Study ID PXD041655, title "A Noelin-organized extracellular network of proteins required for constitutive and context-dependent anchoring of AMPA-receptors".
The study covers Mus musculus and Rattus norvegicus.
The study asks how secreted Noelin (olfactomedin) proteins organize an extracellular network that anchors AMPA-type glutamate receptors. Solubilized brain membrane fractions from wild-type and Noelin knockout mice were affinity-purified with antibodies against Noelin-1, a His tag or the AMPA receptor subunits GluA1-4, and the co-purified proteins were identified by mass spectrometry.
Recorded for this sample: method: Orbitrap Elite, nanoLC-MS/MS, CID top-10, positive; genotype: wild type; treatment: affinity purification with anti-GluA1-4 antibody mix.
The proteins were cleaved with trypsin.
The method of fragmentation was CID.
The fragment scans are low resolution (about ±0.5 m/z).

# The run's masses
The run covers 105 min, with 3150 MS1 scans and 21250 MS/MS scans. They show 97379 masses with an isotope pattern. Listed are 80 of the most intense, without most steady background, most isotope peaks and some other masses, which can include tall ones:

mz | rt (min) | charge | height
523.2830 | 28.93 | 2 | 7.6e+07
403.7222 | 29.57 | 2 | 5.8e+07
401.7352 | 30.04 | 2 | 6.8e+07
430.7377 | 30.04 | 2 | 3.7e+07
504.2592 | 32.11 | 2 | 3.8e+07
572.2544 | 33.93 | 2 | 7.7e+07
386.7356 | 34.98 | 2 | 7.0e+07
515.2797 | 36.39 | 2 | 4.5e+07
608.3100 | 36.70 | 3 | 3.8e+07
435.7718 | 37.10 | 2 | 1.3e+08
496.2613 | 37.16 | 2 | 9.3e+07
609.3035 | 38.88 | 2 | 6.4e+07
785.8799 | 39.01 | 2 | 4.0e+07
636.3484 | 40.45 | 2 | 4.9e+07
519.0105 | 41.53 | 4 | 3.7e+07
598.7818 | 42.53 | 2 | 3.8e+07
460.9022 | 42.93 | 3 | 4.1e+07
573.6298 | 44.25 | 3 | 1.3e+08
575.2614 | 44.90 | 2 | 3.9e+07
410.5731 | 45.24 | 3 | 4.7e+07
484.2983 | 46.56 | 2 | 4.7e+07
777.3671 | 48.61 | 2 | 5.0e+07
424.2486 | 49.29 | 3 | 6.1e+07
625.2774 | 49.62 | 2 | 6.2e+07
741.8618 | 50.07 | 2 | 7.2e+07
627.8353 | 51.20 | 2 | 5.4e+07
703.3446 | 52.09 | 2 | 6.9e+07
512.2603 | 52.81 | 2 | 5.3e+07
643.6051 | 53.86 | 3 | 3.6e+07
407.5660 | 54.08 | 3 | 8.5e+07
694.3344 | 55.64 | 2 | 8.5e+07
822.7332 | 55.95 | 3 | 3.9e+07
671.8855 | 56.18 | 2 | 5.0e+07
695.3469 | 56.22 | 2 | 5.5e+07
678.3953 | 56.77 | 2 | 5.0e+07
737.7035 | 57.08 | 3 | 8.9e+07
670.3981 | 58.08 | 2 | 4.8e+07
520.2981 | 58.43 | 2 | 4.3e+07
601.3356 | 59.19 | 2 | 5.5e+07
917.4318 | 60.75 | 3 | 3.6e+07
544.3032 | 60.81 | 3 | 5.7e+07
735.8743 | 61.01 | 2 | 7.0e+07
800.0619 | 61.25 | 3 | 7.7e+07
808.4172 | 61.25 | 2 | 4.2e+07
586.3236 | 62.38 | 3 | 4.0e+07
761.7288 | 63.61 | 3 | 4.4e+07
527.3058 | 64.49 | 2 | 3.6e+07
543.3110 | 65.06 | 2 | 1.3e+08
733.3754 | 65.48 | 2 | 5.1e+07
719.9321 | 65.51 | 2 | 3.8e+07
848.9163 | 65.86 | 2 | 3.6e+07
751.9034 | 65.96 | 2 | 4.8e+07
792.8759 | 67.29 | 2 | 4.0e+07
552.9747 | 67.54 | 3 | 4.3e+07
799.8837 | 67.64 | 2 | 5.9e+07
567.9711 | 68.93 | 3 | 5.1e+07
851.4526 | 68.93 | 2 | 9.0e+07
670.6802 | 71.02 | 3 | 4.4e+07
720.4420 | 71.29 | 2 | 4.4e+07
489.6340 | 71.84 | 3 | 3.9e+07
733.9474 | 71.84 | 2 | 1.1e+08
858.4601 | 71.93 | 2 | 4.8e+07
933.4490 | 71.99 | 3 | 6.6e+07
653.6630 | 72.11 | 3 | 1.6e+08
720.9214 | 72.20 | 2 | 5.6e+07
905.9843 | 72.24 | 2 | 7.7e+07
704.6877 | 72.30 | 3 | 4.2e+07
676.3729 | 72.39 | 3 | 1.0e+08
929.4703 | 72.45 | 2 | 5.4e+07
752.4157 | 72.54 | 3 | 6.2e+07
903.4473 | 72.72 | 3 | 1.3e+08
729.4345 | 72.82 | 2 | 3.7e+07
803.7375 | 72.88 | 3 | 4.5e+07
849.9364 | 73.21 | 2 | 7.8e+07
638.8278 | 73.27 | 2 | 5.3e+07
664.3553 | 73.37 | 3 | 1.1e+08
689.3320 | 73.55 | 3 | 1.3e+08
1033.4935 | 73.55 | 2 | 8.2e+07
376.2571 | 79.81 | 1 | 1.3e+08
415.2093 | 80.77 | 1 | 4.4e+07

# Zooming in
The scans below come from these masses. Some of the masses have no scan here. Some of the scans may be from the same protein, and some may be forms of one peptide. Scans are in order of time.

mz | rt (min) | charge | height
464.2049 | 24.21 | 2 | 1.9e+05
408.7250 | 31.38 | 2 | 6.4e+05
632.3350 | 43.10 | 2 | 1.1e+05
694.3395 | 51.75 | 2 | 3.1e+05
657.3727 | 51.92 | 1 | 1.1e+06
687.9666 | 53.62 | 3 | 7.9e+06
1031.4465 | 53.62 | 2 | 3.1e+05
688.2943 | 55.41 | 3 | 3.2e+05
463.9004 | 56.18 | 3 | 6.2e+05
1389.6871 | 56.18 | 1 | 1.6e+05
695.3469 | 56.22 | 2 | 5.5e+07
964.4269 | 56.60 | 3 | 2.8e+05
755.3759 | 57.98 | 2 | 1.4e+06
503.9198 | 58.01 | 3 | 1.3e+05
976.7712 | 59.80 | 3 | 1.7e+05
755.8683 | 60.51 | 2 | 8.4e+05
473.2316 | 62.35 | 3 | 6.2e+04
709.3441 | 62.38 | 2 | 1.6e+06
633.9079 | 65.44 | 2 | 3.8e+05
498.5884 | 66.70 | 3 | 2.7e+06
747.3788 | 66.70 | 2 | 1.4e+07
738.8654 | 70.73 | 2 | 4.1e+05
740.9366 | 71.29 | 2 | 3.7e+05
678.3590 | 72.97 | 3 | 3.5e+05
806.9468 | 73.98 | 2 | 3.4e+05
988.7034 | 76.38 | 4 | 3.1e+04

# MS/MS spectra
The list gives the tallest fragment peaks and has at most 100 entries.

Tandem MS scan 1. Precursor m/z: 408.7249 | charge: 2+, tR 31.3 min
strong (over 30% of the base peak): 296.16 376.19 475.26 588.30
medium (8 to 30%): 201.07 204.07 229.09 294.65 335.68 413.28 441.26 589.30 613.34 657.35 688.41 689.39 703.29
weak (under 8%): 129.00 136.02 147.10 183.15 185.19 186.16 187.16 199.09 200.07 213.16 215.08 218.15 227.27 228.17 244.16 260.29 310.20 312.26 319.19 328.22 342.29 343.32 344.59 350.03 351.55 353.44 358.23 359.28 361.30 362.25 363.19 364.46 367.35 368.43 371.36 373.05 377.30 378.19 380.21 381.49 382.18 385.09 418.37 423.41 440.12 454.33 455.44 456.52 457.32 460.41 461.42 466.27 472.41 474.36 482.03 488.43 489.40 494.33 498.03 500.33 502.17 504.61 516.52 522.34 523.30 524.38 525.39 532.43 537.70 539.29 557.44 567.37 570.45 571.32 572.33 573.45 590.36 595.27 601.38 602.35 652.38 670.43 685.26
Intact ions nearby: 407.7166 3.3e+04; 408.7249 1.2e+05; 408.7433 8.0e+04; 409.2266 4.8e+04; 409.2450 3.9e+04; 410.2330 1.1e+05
Best match: LS(fo)IVGDGK
Confidence: 0.85
Source protein: Glutamate receptor 3 (Gria3, Q9Z2W9)
Ions assigned: 147.10 (y1 +K), 204.07 (y2 +G), 319.19 (y3 +D), 376.19 (y4 +G), 475.26 (y5 +V), 588.30 (y6 +I), 294.65 (y6 2+), 703.29 (y7 +S(fo)), 229.09 (b2 +LS(fo)), 342.29 (b3 +I), 441.26 (b4 +V), 613.34 (b6 +GD), 670.43 (b7 +G), 595.27 (b6-H2O), 201.07 (a2), 413.28 (a4), 377.30 (y4 13C), 589.30 (y6 13C)

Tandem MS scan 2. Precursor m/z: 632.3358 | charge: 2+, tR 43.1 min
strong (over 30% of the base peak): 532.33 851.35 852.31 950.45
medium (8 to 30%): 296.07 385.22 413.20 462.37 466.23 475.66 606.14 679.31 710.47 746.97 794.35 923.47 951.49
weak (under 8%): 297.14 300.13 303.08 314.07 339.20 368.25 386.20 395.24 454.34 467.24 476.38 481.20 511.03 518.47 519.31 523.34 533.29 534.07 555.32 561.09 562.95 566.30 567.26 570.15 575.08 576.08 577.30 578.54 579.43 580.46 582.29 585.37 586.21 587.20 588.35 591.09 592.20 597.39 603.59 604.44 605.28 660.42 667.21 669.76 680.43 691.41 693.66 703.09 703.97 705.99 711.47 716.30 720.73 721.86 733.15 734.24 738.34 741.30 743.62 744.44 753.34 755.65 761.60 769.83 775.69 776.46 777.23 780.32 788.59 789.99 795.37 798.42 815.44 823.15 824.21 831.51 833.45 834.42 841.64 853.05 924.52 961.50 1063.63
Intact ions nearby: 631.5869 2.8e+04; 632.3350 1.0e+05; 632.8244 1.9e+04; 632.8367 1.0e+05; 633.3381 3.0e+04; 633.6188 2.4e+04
Best match: LSIVGDGK(fo)YGAR
Confidence: 0.90
Source protein: Glutamate receptor 3 (Gria3, Q9Z2W9)
Ions assigned: 303.08 (y3 +GAR), 466.23 (y4 +Y), 679.31 (y6 +GK(fo)), 794.35 (y7 +D), 851.35 (y8 +G), 950.45 (y9 +V), 475.66 (y9 2+), 532.33 (y10 2+ +I), 413.20 (b4), 585.37 (b6 +GD), 798.42 (b8 +GK(fo)), 961.50 (b9 +Y), 296.07 (b3-H2O), 395.24 (b4-H2O), 567.26 (b6-H2O), 385.22 (a4), 467.24 (y4 13C), 586.21 (b6 13C), 680.43 (y6 13C), 795.37 (y7 13C), 852.31 (y8 13C), 951.49 (y9 13C)

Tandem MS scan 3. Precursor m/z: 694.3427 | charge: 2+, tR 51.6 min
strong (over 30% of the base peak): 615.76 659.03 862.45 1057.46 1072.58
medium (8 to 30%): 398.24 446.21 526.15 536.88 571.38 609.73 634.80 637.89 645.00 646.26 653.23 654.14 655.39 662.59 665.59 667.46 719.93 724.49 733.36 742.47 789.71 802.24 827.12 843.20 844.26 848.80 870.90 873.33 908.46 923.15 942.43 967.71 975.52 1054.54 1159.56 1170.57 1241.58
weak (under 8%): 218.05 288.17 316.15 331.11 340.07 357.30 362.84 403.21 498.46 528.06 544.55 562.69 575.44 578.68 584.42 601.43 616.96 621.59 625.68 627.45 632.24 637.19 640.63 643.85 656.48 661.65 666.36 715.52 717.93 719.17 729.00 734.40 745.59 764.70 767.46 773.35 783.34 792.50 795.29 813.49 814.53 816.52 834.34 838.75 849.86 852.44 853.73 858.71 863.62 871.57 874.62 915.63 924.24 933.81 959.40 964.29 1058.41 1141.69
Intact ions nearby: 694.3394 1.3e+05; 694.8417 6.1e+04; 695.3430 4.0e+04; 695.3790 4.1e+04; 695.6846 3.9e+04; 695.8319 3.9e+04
Best match: M(ox)VS(-h2o)PIESAEDLAK
Confidence: 0.85
Source protein: Glutamate receptor 3 (Gria3, Q9Z2W9) (or a close relative)
Ions assigned: 446.21 (y4), 575.44 (y5 +E), 646.26 (y6 +A), 733.36 (y7 +S), 862.45 (y8 +E), 975.52 (y9 +I), 1072.58 (y10 +P), 536.88 (y10 2+), 571.38 (y11 2+ +S(-h2o)), 316.15 (b3 +M(ox)VS(-h2o)), 526.15 (b5 +PI), 655.39 (b6 +E), 742.47 (b7 +S), 813.49 (b8 +A), 942.43 (b9 +E), 1057.46 (b10 +D), 1170.57 (b11 +L), 1241.58 (b12 +A), 1054.54 (y10-H2O), 795.29 (b8-H2O), 288.17 (a3), 656.48 (b6 13C), 734.40 (y7 13C), 863.62 (y8 13C), 1058.41 (b10 13C)

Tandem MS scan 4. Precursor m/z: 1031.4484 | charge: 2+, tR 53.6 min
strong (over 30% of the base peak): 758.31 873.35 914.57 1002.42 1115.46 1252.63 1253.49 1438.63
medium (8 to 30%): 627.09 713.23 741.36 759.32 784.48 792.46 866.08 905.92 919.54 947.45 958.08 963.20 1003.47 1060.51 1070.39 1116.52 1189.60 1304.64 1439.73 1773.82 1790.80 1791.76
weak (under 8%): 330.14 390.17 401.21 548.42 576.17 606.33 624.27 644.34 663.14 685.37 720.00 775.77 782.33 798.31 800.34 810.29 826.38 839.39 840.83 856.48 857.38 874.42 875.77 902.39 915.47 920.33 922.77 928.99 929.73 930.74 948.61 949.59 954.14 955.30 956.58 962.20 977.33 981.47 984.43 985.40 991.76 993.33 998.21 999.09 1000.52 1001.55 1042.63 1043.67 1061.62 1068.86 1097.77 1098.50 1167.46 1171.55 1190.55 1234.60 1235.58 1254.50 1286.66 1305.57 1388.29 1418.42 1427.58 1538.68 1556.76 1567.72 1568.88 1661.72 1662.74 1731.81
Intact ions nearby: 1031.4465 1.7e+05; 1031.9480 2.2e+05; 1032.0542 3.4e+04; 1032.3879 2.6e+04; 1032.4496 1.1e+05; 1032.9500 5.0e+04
Best match: FSPYEWHLEDNNEEPR
Confidence: 0.99
Source protein: Glutamate receptor 3 (Gria3, Q9Z2W9)
Ions assigned: 401.21 (y3 +EPR), 644.34 (y5 +NE), 758.31 (y6 +N), 873.35 (y7 +D), 1002.42 (y8 +E), 1115.46 (y9 +L), 1252.63 (y10 +H), 627.09 (y10 2+), 1438.63 (y11 +W), 1567.72 (y12 +E), 784.48 (y12 2+), 866.08 (y13 2+ +Y), 914.57 (y14 2+ +P), 958.08 (y15 2+ +S), 624.27 (b5), 810.29 (b6 +W), 947.45 (b7 +H), 1060.51 (b8 +L), 1189.60 (b9 +E), 1304.64 (b10 +D), 1661.72 (b13 +NNE), 1790.80 (b14 +E), 741.36 (y6-NH3), 984.43 (y8-H2O), 1098.50 (y9-NH3), 1234.60 (y10-H2O), 1235.58 (y10-NH3), 606.33 (b5-H2O), 792.46 (b6-H2O), 1171.55 (b9-H2O), 1286.66 (b10-H2O), 1773.82 (b14-NH3), 782.33 (a6), 919.54 (a7), 759.32 (y6 13C), 874.42 (y7 13C), 948.61 (b7 13C), 1003.47 (y8 13C), 1061.62 (b8 13C), 1116.52 (y9 13C), 1190.55 (b9 13C), 1253.49 (y10 13C), 1305.57 (b10 13C), 1439.73 (y11 13C), 1568.88 (y12 13C), 1662.74 (b13 13C), 1791.76 (b14 13C)

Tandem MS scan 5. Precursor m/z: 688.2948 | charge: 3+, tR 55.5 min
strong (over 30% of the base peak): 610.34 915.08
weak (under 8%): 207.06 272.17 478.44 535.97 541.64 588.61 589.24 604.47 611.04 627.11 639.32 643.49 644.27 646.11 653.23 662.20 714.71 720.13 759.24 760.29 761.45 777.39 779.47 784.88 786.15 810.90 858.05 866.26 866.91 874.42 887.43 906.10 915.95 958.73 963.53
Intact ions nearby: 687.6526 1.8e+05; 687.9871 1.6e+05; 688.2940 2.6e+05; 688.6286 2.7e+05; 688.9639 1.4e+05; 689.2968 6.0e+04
Compared with scan 4, this peptide measures about 0.98 Da heavier. Recurring here: that scan's y5, y12 2+ and y13 2+.
Best match: FSPYEWHLEDN(deam)NEEPR
Confidence: 0.85
Competing matches: FSPYEWHLEDNN(deam)EEPR 0.10
The fragments leave the site open.
Source protein: Glutamate receptor 3 (Gria3, Q9Z2W9)
Ions assigned (top candidate): 644.27 (y5), 759.24 (y6 +N(deam)), 720.13 (y11 2+), 784.88 (y12 2+ +E), 866.26 (y13 2+ +Y), 915.08 (y14 2+ +P), 610.34 (y14 3+), 639.32 (y15 3+ +S), 887.43 (b14-H2O 2+), 760.29 (y6 13C)

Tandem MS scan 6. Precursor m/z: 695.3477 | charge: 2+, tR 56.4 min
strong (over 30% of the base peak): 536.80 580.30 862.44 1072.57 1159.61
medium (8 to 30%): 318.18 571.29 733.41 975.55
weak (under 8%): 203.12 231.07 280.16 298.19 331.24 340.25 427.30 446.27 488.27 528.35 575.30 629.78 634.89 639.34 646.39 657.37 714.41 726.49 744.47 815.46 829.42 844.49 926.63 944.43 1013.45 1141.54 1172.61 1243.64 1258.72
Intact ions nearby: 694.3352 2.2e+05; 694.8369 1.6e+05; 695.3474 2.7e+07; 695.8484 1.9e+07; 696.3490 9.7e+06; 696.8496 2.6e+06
Compared with scan 3, the neutral mass is about 2.01 Da heavier. Shared peaks include that scan's y4, y5, y6, y7, y8, y9, y10 and y10 2+.
Best match: MVSPIESAEDLAK
Confidence: 0.99
Source protein: Glutamate receptor 3 (Gria3, Q9Z2W9) (or a close relative)
Ions assigned: 331.24 (y3 +LAK), 446.27 (y4 +D), 575.30 (y5 +E), 646.39 (y6 +A), 733.41 (y7 +S), 862.44 (y8 +E), 975.55 (y9 +I), 488.27 (y9 2+), 1072.57 (y10 +P), 536.80 (y10 2+), 1159.61 (y11 +S), 580.30 (y11 2+), 1258.72 (y12 +V), 629.78 (y12 2+), 231.07 (b2 +MV), 318.18 (b3 +S), 528.35 (b5 +PI), 657.37 (b6 +E), 744.47 (b7 +S), 815.46 (b8 +A), 944.43 (b9 +E), 1172.61 (b11 +DL), 1243.64 (b12 +A), 844.49 (y8-H2O), 571.29 (y11-H2O 2+), 639.34 (b6-H2O), 203.12 (a2)

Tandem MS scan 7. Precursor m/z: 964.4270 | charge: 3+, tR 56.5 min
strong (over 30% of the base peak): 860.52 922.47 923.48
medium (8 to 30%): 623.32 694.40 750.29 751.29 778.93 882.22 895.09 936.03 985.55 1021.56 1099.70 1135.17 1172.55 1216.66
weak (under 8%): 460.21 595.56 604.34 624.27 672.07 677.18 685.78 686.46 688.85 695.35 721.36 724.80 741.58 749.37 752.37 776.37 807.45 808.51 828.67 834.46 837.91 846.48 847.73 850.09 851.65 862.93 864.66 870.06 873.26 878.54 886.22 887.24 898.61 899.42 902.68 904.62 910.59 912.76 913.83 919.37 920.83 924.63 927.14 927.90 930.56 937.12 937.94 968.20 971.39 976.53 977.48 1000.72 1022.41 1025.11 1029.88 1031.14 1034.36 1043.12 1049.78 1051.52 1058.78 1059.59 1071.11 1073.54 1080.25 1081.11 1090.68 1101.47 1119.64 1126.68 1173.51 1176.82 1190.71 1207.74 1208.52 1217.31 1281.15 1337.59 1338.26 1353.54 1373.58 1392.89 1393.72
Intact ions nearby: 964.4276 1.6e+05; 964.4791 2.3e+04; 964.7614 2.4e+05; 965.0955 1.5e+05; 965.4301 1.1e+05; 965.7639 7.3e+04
Best match: NHEQLEGNERYEGYC(triox)VDLAYEIAK
Confidence: 0.90
Source protein: Glutamate receptor 3 (Gria3, Q9Z2W9)
Ions assigned: 460.21 (y4), 623.32 (y5 +Y), 694.40 (y6 +A), 807.45 (y7 +L), 922.47 (y8 +D), 1021.56 (y9 +V), 1172.55 (y10 +C(triox)), 1051.52 (b9), 750.29 (b12 2+ +RYE), 778.93 (b13 2+ +G), 860.52 (b14 2+ +Y), 936.03 (b15 2+ +C(triox)), 1099.70 (b18 2+ +VDL), 1135.17 (b19 2+ +A), 1216.66 (b20 2+ +Y), 1353.54 (b11-NH3), 985.55 (y16 2+ or b16 2+), 624.27 (y5 13C), 695.35 (y6 13C), 808.51 (y7 13C), 923.48 (y8 13C), 1022.41 (y9 13C), 1173.51 (y10 13C)

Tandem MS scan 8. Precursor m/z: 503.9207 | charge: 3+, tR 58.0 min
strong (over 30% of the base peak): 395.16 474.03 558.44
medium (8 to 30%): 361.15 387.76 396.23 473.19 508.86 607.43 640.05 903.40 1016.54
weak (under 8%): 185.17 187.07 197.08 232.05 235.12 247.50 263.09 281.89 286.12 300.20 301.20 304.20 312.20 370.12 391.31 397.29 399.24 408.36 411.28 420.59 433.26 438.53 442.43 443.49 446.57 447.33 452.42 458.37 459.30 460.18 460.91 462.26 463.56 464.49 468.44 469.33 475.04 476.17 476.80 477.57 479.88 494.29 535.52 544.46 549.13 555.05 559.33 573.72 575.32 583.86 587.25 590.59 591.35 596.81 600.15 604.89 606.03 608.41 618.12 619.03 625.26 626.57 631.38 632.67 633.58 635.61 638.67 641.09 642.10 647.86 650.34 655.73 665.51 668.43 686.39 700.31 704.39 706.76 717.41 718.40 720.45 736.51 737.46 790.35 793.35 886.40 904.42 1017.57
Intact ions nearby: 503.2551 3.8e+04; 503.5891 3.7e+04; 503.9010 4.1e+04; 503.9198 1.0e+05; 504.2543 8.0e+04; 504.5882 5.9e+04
Best match: IWNGM(ox)VGELVYGR
Confidence: 0.99
Source protein: Glutamate receptor 3 (Gria3, Q9Z2W9)
Ions assigned: 232.05 (y2 +GR), 395.16 (y3 +Y), 494.29 (y4 +V), 607.43 (y5 +L), 736.51 (y6 +E), 793.35 (y7 +G), 300.20 (b2 +IW), 717.41 (b6), 387.76 (b7 2+ +G), 903.40 (b8 +E), 1016.54 (b9 +L), 508.86 (b9 2+), 558.44 (b10 2+ +V), 640.05 (b11 2+ +Y), 608.41 (y5 13C), 737.46 (y6 13C), 904.42 (b8 13C), 1017.57 (b9 13C)

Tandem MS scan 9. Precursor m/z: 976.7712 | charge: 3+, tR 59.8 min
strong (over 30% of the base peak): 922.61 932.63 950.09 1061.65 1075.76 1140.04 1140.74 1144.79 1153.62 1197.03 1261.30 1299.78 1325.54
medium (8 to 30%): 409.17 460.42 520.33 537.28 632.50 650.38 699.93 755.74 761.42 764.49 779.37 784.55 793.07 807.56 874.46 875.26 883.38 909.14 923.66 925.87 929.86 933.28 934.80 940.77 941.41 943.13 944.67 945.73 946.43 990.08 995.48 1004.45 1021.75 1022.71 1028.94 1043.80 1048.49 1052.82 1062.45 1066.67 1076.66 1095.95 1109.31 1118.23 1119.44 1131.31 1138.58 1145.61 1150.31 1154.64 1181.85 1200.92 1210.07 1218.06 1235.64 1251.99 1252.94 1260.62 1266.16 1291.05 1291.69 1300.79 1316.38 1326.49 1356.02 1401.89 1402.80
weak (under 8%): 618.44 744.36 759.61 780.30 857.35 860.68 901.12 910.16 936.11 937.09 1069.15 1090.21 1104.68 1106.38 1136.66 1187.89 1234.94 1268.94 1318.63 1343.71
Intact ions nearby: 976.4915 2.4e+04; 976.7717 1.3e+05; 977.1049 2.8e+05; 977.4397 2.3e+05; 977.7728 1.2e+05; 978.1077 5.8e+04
Relative to scan 7, this peptide measures about 37.03 Da heavier. Shared peaks include scan 7's y4, y7, y8 and y9. Shifted by that mass, divided by the ion's charge: scan 7's b18 2+ to 1118.23, b19 2+ to 1153.62.
Best match: (fo)-NHEQLEGNERYEGYC(cam)VDLAYEIAK
Confidence: 0.85
Source protein: Glutamate receptor 3 (Gria3, Q9Z2W9)
Ions assigned: 460.42 (y4), 807.56 (y7 +LAY), 922.61 (y8 +D), 1021.75 (y9 +V), 925.87 (y15 2+), 990.08 (y16 2+ +E), 1075.76 (y18 2+ +GN), 1140.04 (y19 2+ +E), 1197.03 (y20 2+ +L), 1260.62 (y21 2+ +Q), 1325.54 (y22 2+ +E), 409.17 (b3 +(fo)-NHE), 537.28 (b4 +Q), 650.38 (b5 +L), 779.37 (b6 +E), 1235.64 (b10), 618.44 (b10 2+), 699.93 (b11 2+ +Y), 764.49 (b12 2+ +E), 793.07 (b13 2+ +G), 874.46 (b14 2+ +Y), 1061.65 (b17 2+ +C(cam)VD), 1118.23 (b18 2+ +L), 1153.62 (b19 2+ +A), 1299.78 (b21 2+ +YE), 761.42 (b6-H2O), 1144.79 (b19-H2O 2+), 780.30 (b6 13C), 923.66 (y8 13C), 1022.71 (y9 13C)

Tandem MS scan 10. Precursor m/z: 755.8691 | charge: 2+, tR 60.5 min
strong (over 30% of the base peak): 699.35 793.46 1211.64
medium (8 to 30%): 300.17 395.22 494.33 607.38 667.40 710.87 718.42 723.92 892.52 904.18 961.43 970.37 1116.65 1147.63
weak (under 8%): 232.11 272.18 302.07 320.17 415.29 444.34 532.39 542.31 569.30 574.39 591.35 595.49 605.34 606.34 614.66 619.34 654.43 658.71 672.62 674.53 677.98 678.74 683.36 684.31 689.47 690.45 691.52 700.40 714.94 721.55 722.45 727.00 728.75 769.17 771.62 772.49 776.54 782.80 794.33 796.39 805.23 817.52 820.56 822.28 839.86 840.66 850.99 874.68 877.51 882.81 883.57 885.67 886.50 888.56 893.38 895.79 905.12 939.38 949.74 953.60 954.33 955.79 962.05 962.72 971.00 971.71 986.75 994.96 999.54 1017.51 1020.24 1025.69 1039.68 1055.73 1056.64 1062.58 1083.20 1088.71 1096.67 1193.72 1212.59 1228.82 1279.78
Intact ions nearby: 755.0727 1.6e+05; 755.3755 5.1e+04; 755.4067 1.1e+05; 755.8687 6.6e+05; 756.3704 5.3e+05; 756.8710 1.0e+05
Relative to scan 8, the neutral mass is about 0.98 Da heavier. The peaks in common include that scan's b2, y2, y3, y4, y5 and y7.
Best match: IWN(deam)GM(ox)VGELVYGR
Confidence: 0.99
Source protein: Glutamate receptor 3 (Gria3, Q9Z2W9)
Ions assigned: 232.11 (y2 +GR), 395.22 (y3 +Y), 494.33 (y4 +V), 607.38 (y5 +L), 793.46 (y7 +GE), 892.52 (y8 +V), 1096.67 (y10 +GM(ox)), 1211.64 (y11 +N(deam)), 699.35 (y12 2+ +W), 300.17 (b2 +IW), 415.29 (b3 +N(deam)), 619.34 (b5 +GM(ox)), 1017.51 (b9), 1116.65 (b10 +V), 1279.78 (b11 +Y), 999.54 (b9-H2O), 272.18 (a2), 444.34 (a4), 591.35 (a5), 718.42 (b6 or y6-H2O), 794.33 (y7 13C), 893.38 (y8 13C), 1212.59 (y11 13C)

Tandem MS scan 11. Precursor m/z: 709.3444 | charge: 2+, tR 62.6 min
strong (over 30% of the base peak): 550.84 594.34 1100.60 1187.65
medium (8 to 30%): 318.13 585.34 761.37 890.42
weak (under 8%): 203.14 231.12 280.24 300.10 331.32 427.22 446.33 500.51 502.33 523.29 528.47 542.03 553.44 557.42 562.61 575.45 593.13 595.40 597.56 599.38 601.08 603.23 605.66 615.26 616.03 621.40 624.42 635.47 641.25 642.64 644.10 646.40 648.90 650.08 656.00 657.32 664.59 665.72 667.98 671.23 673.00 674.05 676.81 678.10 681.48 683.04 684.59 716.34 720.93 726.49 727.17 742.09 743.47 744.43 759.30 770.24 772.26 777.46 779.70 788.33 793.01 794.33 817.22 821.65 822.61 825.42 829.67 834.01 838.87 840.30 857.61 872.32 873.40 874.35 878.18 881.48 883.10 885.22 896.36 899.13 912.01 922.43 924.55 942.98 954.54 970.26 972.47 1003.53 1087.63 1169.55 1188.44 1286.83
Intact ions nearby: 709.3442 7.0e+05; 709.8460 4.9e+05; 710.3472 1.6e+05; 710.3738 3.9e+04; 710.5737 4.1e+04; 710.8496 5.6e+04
Against scan 6, the neutral mass is about 27.99 Da heavier. Recurring here: scan 6's b2, b3, b6, y4, y5 and y6. Moved by the same mass, divided by the ion's charge: scan 6's y7 to 761.37, y8 to 890.42, y9 to 1003.53, y9 2+ to 502.33, y10 to 1100.60.
Best match: MVSPIES(fo)AEDLAK
Confidence: 0.90
Source protein: Glutamate receptor 3 (Gria3, Q9Z2W9) (or a close relative)
Ions assigned: 446.33 (y4), 575.45 (y5 +E), 646.40 (y6 +A), 761.37 (y7 +S(fo)), 890.42 (y8 +E), 1003.53 (y9 +I), 502.33 (y9 2+), 1100.60 (y10 +P), 550.84 (y10 2+), 1187.65 (y11 +S), 594.34 (y11 2+), 231.12 (b2 +MV), 318.13 (b3 +S), 657.32 (b6 +PIE), 743.47 (y7-H2O), 872.32 (y8-H2O), 1169.55 (y11-H2O), 585.34 (y11-H2O 2+), 203.14 (a2)

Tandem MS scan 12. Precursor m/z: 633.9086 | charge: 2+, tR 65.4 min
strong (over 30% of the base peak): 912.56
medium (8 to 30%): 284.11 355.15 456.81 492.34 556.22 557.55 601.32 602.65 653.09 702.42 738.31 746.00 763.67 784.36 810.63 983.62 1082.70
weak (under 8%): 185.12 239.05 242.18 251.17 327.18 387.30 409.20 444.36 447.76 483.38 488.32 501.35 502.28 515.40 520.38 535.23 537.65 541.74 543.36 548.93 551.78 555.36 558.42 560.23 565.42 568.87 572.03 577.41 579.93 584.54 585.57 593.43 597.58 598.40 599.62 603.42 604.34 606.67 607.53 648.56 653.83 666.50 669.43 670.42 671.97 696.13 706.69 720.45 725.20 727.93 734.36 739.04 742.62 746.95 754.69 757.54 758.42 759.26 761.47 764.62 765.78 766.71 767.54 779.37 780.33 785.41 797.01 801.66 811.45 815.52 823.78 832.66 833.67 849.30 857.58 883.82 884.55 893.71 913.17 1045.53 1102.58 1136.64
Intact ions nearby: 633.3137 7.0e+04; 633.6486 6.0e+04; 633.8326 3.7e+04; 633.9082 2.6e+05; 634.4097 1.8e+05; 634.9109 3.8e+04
Best match: IAVAPLTITLVR
Confidence: 0.99
Source protein: Glutamate receptor 3 (Gria3, Q9Z2W9)
Ions assigned: 387.30 (y3 +LVR), 488.32 (y4 +T), 601.32 (y5 +I), 702.42 (y6 +T), 815.52 (y7 +L), 912.56 (y8 +P), 456.81 (y8 2+), 983.62 (y9 +A), 492.34 (y9 2+), 1082.70 (y10 +V), 185.12 (b2 +IA), 284.11 (b3 +V), 355.15 (b4 +A), 565.42 (b6 +PL), 779.37 (b8 +TI), 1136.64 (y11-NH3), 761.47 (b8-H2O), 327.18 (a4)

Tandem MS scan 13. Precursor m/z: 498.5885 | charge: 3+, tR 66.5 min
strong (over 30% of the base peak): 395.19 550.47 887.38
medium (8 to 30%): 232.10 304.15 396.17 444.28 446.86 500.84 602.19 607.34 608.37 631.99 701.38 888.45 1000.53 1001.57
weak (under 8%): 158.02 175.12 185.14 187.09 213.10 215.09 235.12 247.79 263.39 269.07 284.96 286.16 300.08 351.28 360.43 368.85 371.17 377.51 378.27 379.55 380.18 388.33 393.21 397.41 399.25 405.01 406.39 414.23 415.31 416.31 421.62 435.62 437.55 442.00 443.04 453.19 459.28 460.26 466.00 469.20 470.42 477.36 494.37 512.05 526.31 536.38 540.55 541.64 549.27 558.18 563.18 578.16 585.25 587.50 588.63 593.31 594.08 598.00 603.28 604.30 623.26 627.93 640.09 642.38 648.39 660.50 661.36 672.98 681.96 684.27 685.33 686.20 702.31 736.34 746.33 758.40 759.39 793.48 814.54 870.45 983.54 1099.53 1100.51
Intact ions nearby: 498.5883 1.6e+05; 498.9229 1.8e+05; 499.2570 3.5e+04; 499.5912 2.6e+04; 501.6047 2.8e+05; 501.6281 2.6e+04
Compared with scan 8, this peptide measures about 16.00 Da lighter. Shared peaks include scan 8's b2, y2, y3, y4, y5, y6 and y7. Moved by the same mass, divided by the ion's charge: that scan's b6 to 701.38, b8 to 887.38, b9 to 1000.53, b9 2+ to 500.84, b10 2+ to 550.47.
Best match: IWNGMVGELVYGR
Confidence: 0.99
Source protein: Glutamate receptor 3 (Gria3, Q9Z2W9)
Ions assigned: 175.12 (y1 +R), 232.10 (y2 +G), 395.19 (y3 +Y), 494.37 (y4 +V), 607.34 (y5 +L), 304.15 (y5 2+), 736.34 (y6 +E), 368.85 (y6 2+), 793.48 (y7 +G), 446.86 (y8 2+ +V), 300.08 (b2 +IW), 602.19 (b5 +NGM), 701.38 (b6 +V), 351.28 (b6 2+), 758.40 (b7 +G), 887.38 (b8 +E), 444.28 (b8 2+), 1000.53 (b9 +L), 500.84 (b9 2+), 1099.53 (b10 +V), 550.47 (b10 2+), 631.99 (b11 2+ +Y), 585.25 (b5-NH3), 684.27 (b6-NH3), 603.28 (b5 13C), 608.37 (y5 13C), 685.33 (b6-NH3 13C), 702.31 (b6 13C), 759.39 (b7 13C), 888.45 (b8 13C), 1001.57 (b9 13C), 1100.51 (b10 13C)

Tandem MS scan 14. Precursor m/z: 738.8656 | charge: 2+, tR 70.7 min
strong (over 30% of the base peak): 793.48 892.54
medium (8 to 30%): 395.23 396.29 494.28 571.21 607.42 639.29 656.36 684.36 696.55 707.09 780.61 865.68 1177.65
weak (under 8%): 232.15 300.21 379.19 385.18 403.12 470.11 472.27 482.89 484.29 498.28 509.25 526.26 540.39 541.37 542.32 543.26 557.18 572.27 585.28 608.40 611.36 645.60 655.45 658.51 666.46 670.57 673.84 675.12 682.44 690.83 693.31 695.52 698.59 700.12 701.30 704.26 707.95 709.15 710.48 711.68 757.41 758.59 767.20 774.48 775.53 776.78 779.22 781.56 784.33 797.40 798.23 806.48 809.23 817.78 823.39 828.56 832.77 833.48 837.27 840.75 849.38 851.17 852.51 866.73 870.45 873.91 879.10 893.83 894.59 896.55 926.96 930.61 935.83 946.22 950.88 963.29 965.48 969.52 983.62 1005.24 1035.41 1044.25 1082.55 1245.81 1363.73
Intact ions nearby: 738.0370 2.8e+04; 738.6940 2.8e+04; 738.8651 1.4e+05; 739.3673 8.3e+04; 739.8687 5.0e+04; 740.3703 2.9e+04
Against scan 13, the neutral mass is about 17.03 Da lighter. Shared peaks include that scan's b2, y2, y3, y4, y5 and y7. Shifted by that mass: that scan's b5 to 585.28, b6 to 684.36, b8 to 870.45, b9 to 983.62, b10 to 1082.55.
Best match: IWN(-nh3)GMVGELVYGR
Confidence: 0.75
Source protein: Glutamate receptor 3 (Gria3, Q9Z2W9), if the peptide is right
Ions assigned: 232.15 (y2 +GR), 395.23 (y3 +Y), 494.28 (y4 +V), 607.42 (y5 +L), 793.48 (y7 +GE), 892.54 (y8 +V), 1177.65 (y11 +N(-nh3)GM), 1363.73 (y12 +W), 300.21 (b2 +IW), 585.28 (b5 +N(-nh3)GM), 684.36 (b6 +V), 870.45 (b8 +GE), 983.62 (b9 +L), 1082.55 (b10 +V), 775.53 (y7-H2O), 379.19 (b3-H2O), 852.51 (b8-H2O), 965.48 (b9-H2O), 656.36 (a6), 608.40 (y5 13C)

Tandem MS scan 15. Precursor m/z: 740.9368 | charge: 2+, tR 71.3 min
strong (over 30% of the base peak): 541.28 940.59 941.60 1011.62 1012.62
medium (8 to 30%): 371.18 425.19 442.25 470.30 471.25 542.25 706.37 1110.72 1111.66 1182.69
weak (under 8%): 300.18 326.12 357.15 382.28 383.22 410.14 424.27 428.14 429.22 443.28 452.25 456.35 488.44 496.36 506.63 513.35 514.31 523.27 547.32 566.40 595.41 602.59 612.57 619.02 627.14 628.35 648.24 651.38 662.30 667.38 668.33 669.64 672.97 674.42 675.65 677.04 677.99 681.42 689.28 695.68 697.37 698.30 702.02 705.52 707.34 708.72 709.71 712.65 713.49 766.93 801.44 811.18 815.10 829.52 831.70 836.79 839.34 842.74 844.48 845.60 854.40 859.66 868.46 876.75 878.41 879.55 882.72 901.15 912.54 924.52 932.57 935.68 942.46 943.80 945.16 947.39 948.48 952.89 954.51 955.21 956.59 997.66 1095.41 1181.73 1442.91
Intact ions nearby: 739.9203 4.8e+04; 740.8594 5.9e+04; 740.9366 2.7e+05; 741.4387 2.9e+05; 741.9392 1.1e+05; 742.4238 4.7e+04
Best match: none found

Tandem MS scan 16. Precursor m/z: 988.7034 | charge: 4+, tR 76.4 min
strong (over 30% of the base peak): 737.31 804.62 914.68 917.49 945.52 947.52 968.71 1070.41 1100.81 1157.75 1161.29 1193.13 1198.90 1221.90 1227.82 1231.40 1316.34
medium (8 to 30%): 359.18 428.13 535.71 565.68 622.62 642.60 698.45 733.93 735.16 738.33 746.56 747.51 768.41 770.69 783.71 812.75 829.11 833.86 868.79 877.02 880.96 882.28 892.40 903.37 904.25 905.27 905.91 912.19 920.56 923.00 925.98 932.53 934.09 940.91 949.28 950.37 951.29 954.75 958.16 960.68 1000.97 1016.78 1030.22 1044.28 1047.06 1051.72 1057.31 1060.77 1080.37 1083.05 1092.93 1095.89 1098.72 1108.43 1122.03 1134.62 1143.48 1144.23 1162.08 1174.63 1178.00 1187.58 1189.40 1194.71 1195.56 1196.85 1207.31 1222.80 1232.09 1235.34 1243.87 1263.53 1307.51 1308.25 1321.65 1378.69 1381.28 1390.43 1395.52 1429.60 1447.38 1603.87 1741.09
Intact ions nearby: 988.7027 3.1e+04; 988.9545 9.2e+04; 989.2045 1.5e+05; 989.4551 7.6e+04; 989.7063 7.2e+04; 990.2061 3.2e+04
Best match: DPQSPPDPPNEFGIFNSLWFSLGAFMQQGC(cam)DISPR
Confidence: 0.99
Source protein: Glutamate receptor 3 (Gria3, Q9Z2W9)
Ions assigned: 359.18 (y3 +SPR), 804.62 (y7), 932.53 (y8 +Q), 733.93 (y13 2+), 1057.31 (y18 2+), 1100.81 (y19 2+ +S), 1157.75 (y20 2+ +N), 1231.40 (y21 2+ +F), 1316.34 (y23 2+ +GI), 428.13 (b4), 737.31 (b7 +PPD), 1321.65 (b12), 1378.69 (b13 +G), 920.56 (b17 2+), 1070.41 (b19 2+ +LW), 1143.48 (b20 2+ +F), 1243.87 (b22 2+ +SL), 1741.09 (b31 2+), 738.33 (b7 13C)

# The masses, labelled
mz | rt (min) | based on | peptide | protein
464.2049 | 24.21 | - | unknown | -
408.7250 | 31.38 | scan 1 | LS(fo)IVGDGK | Gria3
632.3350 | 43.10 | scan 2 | LSIVGDGK(fo)YGAR | Gria3
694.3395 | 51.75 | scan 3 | M(ox)VS(-h2o)PIESAEDLAK | Gria3 (or a close relative)
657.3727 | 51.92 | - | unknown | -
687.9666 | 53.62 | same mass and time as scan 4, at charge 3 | FSPYEWHLEDNNEEPR | Gria3
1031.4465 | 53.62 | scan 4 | FSPYEWHLEDNNEEPR | Gria3
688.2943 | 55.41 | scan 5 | FSPYEWHLEDN(deam)NEEPR (site uncertain) | Gria3
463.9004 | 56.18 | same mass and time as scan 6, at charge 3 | MVSPIESAEDLAK | Gria3 (or a close relative)
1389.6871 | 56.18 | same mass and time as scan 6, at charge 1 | MVSPIESAEDLAK | Gria3 (or a close relative)
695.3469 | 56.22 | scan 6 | MVSPIESAEDLAK | Gria3 (or a close relative)
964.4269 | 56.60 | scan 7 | NHEQLEGNERYEGYC(triox)VDLAYEIAK | Gria3
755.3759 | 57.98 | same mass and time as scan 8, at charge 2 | IWNGM(ox)VGELVYGR | Gria3
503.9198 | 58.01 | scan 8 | IWNGM(ox)VGELVYGR | Gria3
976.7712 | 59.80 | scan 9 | (fo)-NHEQLEGNERYEGYC(cam)VDLAYEIAK | Gria3
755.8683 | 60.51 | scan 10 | IWN(deam)GM(ox)VGELVYGR | Gria3
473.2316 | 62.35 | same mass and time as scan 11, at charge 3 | MVSPIES(fo)AEDLAK | Gria3 (or a close relative)
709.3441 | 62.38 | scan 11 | MVSPIES(fo)AEDLAK | Gria3 (or a close relative)
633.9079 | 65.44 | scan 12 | IAVAPLTITLVR | Gria3
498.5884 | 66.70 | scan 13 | IWNGMVGELVYGR | Gria3
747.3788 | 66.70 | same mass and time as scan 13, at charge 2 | IWNGMVGELVYGR | Gria3
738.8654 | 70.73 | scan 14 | IWN(-nh3)GMVGELVYGR (uncertain) | Gria3, if the peptide is right
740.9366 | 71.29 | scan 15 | unknown | -
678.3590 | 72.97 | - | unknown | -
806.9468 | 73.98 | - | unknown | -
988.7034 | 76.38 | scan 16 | DPQSPPDPPNEFGIFNSLWFSLGAFMQQGC(cam)DISPR | Gria3

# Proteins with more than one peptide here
- Scans 1, 2, 3, 4, 5, 6, 7, 8, 9, 10, 11, 12, 13 and 16: 8 peptides of Glutamate receptor 3 (Gria3, Q9Z2W9). These scans cover residues 435-458, 466-477, 483-495, 498-509, 570-620 and 655-667 of its 888 residues. 1 of the peptides could also come from a close relative. Scan 14 may belong here too.